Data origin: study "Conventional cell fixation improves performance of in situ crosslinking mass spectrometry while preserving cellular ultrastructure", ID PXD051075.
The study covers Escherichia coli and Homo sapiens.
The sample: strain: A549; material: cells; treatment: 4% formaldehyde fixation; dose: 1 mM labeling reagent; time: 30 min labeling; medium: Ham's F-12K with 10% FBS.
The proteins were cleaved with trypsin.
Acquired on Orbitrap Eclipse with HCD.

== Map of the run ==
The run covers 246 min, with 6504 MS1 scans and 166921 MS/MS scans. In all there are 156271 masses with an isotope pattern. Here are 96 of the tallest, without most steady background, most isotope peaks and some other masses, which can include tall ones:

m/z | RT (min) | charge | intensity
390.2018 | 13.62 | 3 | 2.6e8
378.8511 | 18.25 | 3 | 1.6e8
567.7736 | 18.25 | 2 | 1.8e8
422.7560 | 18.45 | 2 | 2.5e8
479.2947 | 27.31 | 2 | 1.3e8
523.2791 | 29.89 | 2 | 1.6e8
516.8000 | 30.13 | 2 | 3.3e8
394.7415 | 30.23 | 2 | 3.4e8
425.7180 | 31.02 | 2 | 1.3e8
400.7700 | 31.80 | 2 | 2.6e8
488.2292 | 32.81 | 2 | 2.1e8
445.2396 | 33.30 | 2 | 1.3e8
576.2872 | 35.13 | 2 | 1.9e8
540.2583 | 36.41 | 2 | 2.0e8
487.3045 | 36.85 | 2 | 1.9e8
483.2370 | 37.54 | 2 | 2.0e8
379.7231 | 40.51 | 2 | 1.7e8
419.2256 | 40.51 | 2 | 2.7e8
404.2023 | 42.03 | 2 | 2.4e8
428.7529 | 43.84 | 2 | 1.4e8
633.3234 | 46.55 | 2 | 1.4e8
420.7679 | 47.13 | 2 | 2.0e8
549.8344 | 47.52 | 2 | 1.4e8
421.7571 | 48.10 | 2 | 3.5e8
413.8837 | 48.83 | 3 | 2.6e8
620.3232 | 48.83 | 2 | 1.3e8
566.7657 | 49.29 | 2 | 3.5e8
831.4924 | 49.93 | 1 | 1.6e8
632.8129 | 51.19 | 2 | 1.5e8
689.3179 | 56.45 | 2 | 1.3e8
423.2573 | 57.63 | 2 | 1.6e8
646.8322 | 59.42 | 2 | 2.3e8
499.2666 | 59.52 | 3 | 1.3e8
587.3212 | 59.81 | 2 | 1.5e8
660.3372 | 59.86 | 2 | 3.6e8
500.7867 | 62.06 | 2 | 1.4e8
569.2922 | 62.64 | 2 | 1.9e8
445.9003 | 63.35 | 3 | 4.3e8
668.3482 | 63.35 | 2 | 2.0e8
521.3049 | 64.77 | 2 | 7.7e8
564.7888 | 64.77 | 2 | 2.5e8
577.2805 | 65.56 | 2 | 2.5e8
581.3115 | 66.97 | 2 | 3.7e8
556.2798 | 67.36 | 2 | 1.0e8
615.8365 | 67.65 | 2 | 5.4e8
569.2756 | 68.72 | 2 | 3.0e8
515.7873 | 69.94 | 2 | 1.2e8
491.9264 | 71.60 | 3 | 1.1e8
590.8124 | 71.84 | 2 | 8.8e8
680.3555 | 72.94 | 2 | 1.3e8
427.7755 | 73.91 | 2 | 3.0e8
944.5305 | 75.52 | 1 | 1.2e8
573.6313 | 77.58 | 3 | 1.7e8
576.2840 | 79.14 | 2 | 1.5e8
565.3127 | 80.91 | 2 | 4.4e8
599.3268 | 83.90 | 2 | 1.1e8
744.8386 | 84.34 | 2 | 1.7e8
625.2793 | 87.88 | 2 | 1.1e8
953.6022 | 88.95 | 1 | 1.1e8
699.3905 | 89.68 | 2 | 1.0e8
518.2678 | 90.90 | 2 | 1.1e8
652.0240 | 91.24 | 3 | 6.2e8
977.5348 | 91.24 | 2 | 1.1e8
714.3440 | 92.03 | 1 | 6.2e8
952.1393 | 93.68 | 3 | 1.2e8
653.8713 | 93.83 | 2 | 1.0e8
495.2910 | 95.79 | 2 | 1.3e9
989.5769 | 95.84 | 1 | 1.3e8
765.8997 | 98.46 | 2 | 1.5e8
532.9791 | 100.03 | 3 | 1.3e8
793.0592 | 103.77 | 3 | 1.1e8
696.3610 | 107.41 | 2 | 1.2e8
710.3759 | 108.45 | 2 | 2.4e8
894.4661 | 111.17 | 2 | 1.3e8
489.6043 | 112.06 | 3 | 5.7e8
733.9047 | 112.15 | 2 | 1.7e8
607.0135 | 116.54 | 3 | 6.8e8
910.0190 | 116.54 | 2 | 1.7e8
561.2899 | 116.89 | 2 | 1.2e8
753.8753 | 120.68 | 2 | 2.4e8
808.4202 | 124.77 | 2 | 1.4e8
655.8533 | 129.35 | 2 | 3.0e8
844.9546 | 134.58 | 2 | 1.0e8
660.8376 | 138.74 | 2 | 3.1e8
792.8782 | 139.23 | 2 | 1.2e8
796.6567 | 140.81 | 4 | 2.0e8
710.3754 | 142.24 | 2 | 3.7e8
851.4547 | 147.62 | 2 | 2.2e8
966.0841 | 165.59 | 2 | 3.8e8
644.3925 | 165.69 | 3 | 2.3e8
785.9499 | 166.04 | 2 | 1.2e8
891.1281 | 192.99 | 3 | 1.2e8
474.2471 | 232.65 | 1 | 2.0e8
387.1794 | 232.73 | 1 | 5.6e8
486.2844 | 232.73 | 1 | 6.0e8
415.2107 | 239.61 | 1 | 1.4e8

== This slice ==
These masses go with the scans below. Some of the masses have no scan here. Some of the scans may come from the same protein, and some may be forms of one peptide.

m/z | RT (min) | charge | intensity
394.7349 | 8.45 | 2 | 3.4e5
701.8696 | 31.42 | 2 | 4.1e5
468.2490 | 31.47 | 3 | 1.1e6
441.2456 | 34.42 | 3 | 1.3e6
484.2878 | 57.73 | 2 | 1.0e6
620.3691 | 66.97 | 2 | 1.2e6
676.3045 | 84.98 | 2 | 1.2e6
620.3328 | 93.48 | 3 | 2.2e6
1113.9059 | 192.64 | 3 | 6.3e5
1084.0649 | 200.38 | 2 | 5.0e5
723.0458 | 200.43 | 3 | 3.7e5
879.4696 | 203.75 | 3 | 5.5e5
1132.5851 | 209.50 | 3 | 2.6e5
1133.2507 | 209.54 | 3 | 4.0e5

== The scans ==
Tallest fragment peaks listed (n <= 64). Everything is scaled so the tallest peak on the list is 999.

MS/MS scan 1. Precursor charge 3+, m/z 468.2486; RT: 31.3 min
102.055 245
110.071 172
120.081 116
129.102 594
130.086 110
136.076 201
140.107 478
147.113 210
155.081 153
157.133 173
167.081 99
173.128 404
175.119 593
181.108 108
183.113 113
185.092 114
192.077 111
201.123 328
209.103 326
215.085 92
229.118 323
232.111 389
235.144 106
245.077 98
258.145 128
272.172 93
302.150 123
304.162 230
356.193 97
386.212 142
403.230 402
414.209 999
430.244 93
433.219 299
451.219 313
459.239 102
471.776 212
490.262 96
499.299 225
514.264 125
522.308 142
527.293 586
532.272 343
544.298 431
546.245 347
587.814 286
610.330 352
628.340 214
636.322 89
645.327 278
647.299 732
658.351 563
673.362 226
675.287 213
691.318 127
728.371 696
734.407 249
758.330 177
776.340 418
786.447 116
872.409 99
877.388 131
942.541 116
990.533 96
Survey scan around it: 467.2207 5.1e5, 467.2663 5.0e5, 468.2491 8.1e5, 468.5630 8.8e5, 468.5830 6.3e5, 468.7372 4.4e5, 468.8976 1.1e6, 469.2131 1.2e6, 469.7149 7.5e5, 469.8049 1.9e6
Assignment: IDSPGFKPASQQK (99%)
Explained peaks: [(147.11, "y1"), (403.23, "y3"), (490.26, "y4"), (658.35, "y6"), (786.45, "y7"), (990.53, "y9"), (544.30, "y10++"), (587.81, "y11++"), (645.33, "y12++"), (229.12, "b2"), (129.10, "y1-H2O"), (130.09, "y1-NH3"), (258.15, "y2-NH3"), (636.32, "y12-H2O++"), (201.12, "a2"), (302.15, "int. PGF"), (430.24, "int. PGFK"), (120.08, "immonium F")]
Likely co-fragmented peptide: RAGELTEDEVER/3 at m/z 468.56, with y1 175.12, y2 304.16, b4 414.21, b5 527.29, y4 532.27, b6 628.34, y5 647.30, y6 776.34, b8 872.41, y7 877.39

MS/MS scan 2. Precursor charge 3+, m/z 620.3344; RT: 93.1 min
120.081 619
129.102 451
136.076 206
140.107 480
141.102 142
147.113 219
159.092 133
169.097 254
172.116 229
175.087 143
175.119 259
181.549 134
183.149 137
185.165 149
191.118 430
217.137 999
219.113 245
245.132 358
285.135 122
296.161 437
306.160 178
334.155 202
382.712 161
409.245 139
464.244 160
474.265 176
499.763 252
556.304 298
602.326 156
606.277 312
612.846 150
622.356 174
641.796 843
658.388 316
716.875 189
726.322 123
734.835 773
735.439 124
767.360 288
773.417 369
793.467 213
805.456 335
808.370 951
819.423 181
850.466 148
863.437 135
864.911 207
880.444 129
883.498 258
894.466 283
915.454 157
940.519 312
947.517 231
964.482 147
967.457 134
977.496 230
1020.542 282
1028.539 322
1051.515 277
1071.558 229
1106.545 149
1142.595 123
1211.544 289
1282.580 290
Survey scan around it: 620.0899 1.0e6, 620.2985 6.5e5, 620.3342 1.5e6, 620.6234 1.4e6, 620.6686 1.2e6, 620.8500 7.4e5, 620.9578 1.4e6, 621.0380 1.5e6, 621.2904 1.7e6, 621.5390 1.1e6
Assignment: EK(+56.03)LAREEPDIYQIAK (85%); alternatively anything else (15%)
Explained peaks: [(147.11, "y1"), (622.36, "y5"), (735.44, "y6"), (850.47, "y7"), (947.52, "y8"), (474.27, "y8++"), (716.88, "y12++"), (773.42, "y13++"), (129.10, "y1-H2O"), (296.16, "b2-H2O"), (409.25, "b3-H2O"), (894.47, "b7-H2O"), (1106.55, "b9-H2O"), (136.08, "immonium Y")]

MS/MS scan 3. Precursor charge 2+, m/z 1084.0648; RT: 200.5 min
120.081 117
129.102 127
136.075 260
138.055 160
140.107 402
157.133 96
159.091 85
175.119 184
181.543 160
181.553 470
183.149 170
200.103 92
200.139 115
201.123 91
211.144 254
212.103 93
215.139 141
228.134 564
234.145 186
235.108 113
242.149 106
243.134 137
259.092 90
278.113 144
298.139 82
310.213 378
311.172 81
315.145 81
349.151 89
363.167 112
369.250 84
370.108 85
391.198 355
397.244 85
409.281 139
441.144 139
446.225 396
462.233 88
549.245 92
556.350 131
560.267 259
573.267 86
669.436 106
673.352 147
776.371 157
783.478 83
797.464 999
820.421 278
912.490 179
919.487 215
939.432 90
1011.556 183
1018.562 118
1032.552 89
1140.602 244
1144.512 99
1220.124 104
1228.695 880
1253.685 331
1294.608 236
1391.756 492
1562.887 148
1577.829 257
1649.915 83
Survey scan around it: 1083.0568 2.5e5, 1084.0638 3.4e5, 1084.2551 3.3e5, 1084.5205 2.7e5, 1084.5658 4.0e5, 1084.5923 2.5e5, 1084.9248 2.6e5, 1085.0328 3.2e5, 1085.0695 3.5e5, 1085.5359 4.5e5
Assignment: LNYAQWYPIVVFLNPDSK (99%)
Explained peaks: [(234.15, "y2"), (446.23, "y4"), (560.27, "y5"), (673.35, "y6"), (820.42, "y7"), (919.49, "y8"), (1018.56, "y9"), (1228.70, "y11"), (1391.76, "y12"), (1577.83, "y13"), (228.13, "b2"), (391.20, "b3"), (462.23, "b4"), (776.37, "b6"), (939.43, "b7"), (129.10, "y1-H2O"), (573.27, "b5-NH3"), (200.14, "a2"), (183.15, "int. PI-CO"), (200.10, "int. AQ"), (211.14, "int. PI"), (212.10, "int. NP"), (235.11, "int. YA"), (278.11, "int. NY"), (310.21, "int. PIV"), (315.15, "int. QW"), (349.15, "int. NYA"), (363.17, "int. YAQ"), (409.28, "int. PIVV"), (549.25, "int. YAQW"), (556.35, "int. PIVVF"), (669.44, "int. PIVVFL"), (120.08, "immonium F"), (136.08, "immonium Y"), (159.09, "immonium W")]

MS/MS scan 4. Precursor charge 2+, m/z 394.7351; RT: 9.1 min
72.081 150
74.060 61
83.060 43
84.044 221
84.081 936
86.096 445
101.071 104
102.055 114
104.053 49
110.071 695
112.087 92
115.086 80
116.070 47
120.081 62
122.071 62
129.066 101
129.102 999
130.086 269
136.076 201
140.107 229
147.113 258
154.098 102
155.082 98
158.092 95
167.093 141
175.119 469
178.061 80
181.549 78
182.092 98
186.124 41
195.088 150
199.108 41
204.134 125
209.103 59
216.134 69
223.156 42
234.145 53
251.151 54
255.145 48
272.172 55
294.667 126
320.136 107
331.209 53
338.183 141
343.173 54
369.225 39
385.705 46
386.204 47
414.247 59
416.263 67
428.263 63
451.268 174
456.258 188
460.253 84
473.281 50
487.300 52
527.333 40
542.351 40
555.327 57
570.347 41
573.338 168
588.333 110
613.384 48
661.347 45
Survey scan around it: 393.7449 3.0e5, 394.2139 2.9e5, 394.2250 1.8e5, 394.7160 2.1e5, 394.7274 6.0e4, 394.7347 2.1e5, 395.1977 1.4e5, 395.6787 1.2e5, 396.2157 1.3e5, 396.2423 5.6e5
Assignment: RGLEVSK (15%); alternatively KSGK(+56.03)NAK (15%); alternatively anything else (70%)
More than one sequence is compatible with the scan.
Explained peaks (top candidate): [(147.11, "y1"), (234.15, "y2"), (456.26, "b4"), (555.33, "b5"), (129.10, "y1-H2O"), (130.09, "y1-NH3"), (216.13, "y2-H2O"), (428.26, "a4"), (527.33, "a5"), (72.08, "immonium V"), (84.04, "immonium E-H2O"), (84.08, "immonium K-NH3"), (86.10, "immonium L/I"), (102.06, "immonium E"), (112.09, "immonium R-NH3")]

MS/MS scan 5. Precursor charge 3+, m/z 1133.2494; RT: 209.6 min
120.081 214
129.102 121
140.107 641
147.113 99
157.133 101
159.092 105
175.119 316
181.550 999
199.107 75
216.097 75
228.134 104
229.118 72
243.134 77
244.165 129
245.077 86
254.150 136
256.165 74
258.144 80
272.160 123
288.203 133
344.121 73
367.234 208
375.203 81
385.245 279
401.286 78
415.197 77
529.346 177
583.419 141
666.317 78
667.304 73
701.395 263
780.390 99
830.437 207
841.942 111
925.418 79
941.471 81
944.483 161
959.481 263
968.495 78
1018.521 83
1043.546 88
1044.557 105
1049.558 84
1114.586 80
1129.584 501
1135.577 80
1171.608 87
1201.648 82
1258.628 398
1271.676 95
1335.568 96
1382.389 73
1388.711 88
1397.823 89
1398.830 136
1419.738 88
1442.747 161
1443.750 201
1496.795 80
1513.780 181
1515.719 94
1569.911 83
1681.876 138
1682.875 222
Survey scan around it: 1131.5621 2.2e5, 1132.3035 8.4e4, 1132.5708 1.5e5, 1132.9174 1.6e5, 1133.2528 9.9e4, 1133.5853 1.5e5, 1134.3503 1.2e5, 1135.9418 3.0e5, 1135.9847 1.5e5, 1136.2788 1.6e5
Assignment: LAGGNDVGIFVAGVLEDSPAAK(+56.03)EGLEEGDQILR as its M+2 isotope (90%)
Explained peaks: [(175.12, "y1"), (288.20, "y2"), (401.29, "y3"), (529.35, "y4"), (701.40, "y6"), (830.44, "y7"), (959.48, "y8"), (1129.58, "y10"), (1258.63, "y11"), (1442.75, "y12"), (1513.78, "y13"), (1681.88, "y15"), (944.48, "b10"), (1043.55, "b11"), (1114.59, "b12"), (1171.61, "b13"), (941.47, "y8-H2O"), (666.32, "b8-H2O"), (667.30, "b8-NH3"), (780.39, "b9-NH3"), (157.13, "a2"), (228.13, "int. VAG"), (344.12, "int. GGND"), (375.20, "int. FVAG"), (120.08, "immonium F"), (1044.56, "b11 13C"), (1443.75, "y12 13C"), (1682.88, "y15 13C")]

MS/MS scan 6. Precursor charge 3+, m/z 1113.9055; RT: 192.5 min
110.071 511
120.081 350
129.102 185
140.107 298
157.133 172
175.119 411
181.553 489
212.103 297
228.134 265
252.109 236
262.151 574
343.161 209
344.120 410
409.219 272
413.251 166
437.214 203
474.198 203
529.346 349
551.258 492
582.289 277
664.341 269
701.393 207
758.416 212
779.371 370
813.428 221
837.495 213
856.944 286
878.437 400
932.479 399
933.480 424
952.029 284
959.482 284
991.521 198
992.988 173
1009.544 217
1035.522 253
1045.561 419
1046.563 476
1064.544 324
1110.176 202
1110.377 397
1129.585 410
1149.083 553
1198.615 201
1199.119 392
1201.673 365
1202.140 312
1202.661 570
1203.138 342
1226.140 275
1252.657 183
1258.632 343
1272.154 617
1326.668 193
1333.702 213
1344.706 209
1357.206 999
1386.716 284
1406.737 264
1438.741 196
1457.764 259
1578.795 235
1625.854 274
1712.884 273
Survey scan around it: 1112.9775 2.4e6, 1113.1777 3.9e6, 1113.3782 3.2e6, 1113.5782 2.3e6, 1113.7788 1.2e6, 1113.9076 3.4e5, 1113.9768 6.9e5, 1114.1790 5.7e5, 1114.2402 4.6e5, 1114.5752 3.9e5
Assignment: LAGGNDVGIFVAGVLEDSPAAKEGLEEGDQILR (99%)
Explained peaks: [(175.12, "y1"), (529.35, "y4"), (701.39, "y6"), (959.48, "y8"), (1129.59, "y10"), (1258.63, "y11"), (1386.72, "y12"), (1457.76, "y13"), (1625.85, "y15"), (813.43, "y15++"), (1712.88, "y16"), (856.94, "y16++"), (1035.52, "y19++"), (1149.08, "y22++"), (1198.62, "y23++"), (1272.15, "y24++"), (1357.21, "y26++"), (1406.74, "y27++"), (1252.66, "b14-H2O"), (157.13, "a2"), (228.13, "int. VAG"), (344.12, "int. GGND"), (120.08, "immonium F"), (1199.12, "y23++ 13C")]

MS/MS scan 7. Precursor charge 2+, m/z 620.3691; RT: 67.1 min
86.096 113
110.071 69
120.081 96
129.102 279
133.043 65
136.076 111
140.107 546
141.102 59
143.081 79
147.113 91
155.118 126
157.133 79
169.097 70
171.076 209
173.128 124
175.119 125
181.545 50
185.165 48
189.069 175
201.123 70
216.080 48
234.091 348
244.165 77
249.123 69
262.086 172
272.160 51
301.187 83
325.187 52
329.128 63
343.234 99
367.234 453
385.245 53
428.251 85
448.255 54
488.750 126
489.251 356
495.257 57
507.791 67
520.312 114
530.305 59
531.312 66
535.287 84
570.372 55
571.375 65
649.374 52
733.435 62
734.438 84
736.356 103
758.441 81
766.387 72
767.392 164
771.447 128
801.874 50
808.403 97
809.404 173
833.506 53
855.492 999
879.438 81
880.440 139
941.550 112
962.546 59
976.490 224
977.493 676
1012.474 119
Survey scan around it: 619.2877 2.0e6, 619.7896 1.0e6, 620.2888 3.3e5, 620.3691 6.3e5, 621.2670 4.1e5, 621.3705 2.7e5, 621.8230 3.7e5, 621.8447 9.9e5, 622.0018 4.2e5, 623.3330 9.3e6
Assignment: ISK(+56.03)PGAVSTPVK (90%)
Explained peaks: [(147.11, "y1"), (343.23, "y3"), (531.31, "y5"), (758.44, "y8"), (855.49, "y9"), (428.25, "y9++"), (520.31, "y10++"), (201.12, "b2"), (385.25, "b3"), (129.10, "y1-H2O"), (367.23, "b3-H2O"), (173.13, "a2"), (325.19, "int. PGAV"), (86.10, "immonium L/I")]

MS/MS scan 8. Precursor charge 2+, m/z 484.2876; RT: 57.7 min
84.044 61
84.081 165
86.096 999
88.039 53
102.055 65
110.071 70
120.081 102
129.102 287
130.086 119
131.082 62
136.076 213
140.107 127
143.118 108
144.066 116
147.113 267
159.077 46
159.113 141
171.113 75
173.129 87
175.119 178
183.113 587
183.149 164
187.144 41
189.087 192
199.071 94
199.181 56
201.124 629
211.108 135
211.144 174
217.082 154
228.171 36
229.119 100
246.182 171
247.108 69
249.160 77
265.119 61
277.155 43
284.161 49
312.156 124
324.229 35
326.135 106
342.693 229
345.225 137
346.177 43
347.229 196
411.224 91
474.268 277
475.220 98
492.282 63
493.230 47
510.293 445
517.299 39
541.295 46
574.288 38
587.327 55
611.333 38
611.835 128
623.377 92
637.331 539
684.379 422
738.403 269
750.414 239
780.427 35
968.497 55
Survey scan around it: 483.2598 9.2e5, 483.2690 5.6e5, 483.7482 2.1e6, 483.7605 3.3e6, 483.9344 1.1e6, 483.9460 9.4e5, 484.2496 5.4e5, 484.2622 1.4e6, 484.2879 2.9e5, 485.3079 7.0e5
Assignment: GIIPNK(+56.03)NR (50%); alternatively anything else (50%)
Explained peaks: [(175.12, "y1"), (587.33, "y4"), (684.38, "y5"), (342.69, "y5++"), (171.11, "b2"), (143.12, "a2"), (324.23, "int. IIP"), (86.10, "immonium L/I")]

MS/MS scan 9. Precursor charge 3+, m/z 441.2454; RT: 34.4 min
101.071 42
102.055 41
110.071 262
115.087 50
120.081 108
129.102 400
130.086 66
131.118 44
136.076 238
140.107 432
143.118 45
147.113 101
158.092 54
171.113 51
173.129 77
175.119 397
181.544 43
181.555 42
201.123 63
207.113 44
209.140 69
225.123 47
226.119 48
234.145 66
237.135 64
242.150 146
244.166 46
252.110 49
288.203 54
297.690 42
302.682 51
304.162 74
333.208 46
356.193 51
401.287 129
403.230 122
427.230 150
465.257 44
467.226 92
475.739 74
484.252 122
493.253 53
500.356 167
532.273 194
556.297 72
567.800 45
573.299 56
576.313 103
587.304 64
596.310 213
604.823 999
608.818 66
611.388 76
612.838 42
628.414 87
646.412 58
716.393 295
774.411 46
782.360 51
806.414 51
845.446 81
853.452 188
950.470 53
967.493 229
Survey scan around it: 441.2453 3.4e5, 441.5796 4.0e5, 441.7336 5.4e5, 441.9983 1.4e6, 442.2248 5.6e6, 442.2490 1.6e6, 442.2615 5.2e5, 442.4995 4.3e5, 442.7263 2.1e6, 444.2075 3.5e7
Assignment: IGK(+56.03)NHK(+56.03)EVER (90%)
Explained peaks: [(175.12, "y1"), (304.16, "y2"), (403.23, "y3"), (532.27, "y4"), (716.39, "y5"), (853.45, "y6"), (427.23, "y6++"), (967.49, "y7"), (484.25, "y7++"), (576.31, "y8++"), (604.82, "y9++"), (171.11, "b2"), (158.09, "y1-NH3"), (950.47, "y7-NH3"), (475.74, "y7-NH3++"), (567.80, "y8-NH3++"), (596.31, "y9-NH3++"), (143.12, "a2"), (242.15, "int. GK(+56.03)"), (252.11, "int. NH"), (356.19, "int. GK(+56.03)N"), (493.25, "int. GK(+56.03)NH"), (102.06, "immonium E"), (110.07, "immonium H")]

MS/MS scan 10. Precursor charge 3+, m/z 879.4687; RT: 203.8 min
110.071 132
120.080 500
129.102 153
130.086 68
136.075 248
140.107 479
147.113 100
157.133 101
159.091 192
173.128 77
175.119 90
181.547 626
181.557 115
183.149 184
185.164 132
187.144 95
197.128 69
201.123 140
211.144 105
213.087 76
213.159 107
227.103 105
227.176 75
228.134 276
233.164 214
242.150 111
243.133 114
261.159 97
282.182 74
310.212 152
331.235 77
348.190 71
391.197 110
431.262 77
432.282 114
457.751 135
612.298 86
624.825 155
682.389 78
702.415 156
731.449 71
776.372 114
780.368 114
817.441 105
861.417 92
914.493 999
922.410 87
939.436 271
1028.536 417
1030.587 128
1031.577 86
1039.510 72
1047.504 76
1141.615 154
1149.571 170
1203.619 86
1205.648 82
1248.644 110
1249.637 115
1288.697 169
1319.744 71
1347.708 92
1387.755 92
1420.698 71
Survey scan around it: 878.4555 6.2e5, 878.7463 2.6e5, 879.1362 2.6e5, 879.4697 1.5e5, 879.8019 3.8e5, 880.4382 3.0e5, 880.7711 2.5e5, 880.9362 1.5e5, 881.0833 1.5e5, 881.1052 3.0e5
Assignment: LNYAQWYPIVVFLNPDSK(+56.03)QGVK as its M+1 isotope (90%)
Explained peaks: [(147.11, "y1"), (431.26, "y4"), (702.42, "y6"), (817.44, "y7"), (914.49, "y8"), (457.75, "y8++"), (1028.54, "y9"), (1141.62, "y10"), (1288.70, "y11"), (1387.76, "y12"), (228.13, "b2"), (391.20, "b3"), (776.37, "b6"), (939.44, "b7"), (1149.57, "b9"), (1248.64, "b10"), (1347.71, "b11"), (129.10, "y1-H2O"), (130.09, "y1-NH3"), (922.41, "b7-NH3"), (183.15, "int. PI-CO"), (185.16, "int. IV-CO"), (211.14, "int. PI"), (213.09, "int. PD"), (213.16, "int. IV"), (233.16, "int. FL-CO"), (261.16, "int. FL"), (310.21, "int. PIV"), (612.30, "int. PDSK(+56.03)Q"), (120.08, "immonium F"), (136.08, "immonium Y"), (159.09, "immonium W"), (1249.64, "b10 13C")]

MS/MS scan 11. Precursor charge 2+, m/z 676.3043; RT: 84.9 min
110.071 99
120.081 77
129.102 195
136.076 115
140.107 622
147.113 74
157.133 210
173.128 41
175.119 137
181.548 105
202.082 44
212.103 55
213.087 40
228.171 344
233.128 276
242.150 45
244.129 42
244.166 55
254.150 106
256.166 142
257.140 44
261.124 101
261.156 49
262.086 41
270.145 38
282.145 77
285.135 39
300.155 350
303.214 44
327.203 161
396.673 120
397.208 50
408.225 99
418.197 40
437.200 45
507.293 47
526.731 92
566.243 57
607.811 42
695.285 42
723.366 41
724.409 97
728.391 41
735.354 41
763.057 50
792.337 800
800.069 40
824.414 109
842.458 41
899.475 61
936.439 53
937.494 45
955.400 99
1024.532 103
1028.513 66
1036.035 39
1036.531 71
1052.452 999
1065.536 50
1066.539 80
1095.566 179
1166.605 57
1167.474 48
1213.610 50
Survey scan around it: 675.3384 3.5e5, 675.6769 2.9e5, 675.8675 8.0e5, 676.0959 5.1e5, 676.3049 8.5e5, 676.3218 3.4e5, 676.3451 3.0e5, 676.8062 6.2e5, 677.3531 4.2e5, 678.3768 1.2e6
Assignment: K(+56.03)DPYPEEMMR (85%); alternatively anything else (15%)
Explained peaks: [(175.12, "y1"), (437.20, "y3"), (566.24, "y4"), (695.29, "y5"), (792.34, "y6"), (396.67, "y6++"), (955.40, "y7"), (1052.45, "y8"), (526.73, "y8++"), (1167.47, "y9"), (300.16, "b2"), (397.21, "b3"), (282.15, "b2-H2O"), (157.13, "a1"), (213.09, "int. DP"), (233.13, "int. PY-CO"), (261.12, "int. PY"), (136.08, "immonium Y")]

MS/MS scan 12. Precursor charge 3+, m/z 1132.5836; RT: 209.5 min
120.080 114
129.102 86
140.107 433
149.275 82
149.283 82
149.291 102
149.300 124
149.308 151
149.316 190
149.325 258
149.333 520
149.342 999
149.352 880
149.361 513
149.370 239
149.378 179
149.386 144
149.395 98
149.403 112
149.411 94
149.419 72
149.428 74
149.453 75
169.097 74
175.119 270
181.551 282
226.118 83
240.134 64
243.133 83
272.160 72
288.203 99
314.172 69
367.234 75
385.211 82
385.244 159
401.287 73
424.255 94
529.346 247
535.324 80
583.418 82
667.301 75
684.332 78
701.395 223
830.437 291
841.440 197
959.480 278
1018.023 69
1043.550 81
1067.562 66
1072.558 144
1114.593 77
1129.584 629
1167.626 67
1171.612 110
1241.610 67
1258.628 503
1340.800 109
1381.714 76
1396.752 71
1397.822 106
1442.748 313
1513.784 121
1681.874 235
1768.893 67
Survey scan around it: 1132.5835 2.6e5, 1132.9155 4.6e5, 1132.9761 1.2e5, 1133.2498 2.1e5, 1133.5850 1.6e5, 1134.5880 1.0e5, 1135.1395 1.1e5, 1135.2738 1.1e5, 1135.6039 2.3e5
Compared with scan 6, the neutral mass is about 56.03 Da heavier. The peaks in common include that scan's y1, y4, y6, y8, y10 and y11. Shifted by that mass, divided by the ion's charge: that scan's y12 to 1442.75, y13 to 1513.78, y15 to 1681.87, y15++ to 841.44, y16 to 1768.89.
Assignment: LAGGNDVGIFVAGVLEDSPAAK(+56.03)EGLEEGDQILR (90%)
Explained peaks: [(175.12, "y1"), (288.20, "y2"), (401.29, "y3"), (529.35, "y4"), (701.40, "y6"), (830.44, "y7"), (959.48, "y8"), (1072.56, "y9"), (1129.58, "y10"), (1258.63, "y11"), (1442.75, "y12"), (1513.78, "y13"), (1681.87, "y15"), (841.44, "y15++"), (1768.89, "y16"), (684.33, "b8"), (1043.55, "b11"), (1114.59, "b12"), (1171.61, "b13"), (1241.61, "y11-NH3"), (667.30, "b8-NH3"), (240.13, "int. PAA"), (385.21, "int. AK(+56.03)E"), (424.26, "int. PAAK(+56.03)"), (120.08, "immonium F")]

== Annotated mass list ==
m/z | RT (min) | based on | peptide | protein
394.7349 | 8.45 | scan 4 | RGLEVSK (only a guess) | -
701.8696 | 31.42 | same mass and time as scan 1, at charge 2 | IDSPGFKPASQQK | TJP1
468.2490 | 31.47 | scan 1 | IDSPGFKPASQQK | TJP1
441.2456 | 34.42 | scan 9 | IGK(+56.03)NHK(+56.03)EVER | TJP1
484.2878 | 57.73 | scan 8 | GIIPNK(+56.03)NR (uncertain) | TJP1, if the peptide is right
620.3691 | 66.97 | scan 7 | ISK(+56.03)PGAVSTPVK | TJP1
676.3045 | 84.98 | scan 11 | K(+56.03)DPYPEEMMR | TJP1
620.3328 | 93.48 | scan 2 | EK(+56.03)LAREEPDIYQIAK | TJP1
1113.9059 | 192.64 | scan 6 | LAGGNDVGIFVAGVLEDSPAAKEGLEEGDQILR | TJP1
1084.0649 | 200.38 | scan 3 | LNYAQWYPIVVFLNPDSK | TJP1
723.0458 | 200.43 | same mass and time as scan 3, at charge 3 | LNYAQWYPIVVFLNPDSK | TJP1
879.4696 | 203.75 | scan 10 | LNYAQWYPIVVFLNPDSK(+56.03)QGVK as its M+1 isotope | TJP1
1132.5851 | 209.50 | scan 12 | LAGGNDVGIFVAGVLEDSPAAK(+56.03)EGLEEGDQILR | TJP1
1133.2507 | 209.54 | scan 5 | LAGGNDVGIFVAGVLEDSPAAK(+56.03)EGLEEGDQILR as its M+2 isotope | TJP1

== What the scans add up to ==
- Scans 1, 2, 3, 5, 6, 7, 9, 10, 11 and 12: 8 peptides of Tight junction protein 1 (TJP1, Q07157). These scans cover residues 346-357, 437-469, 562-571, 659-673, 716-737, 910-922 and 1005-1014 of its 1748 residues. Scan 8 may belong here too.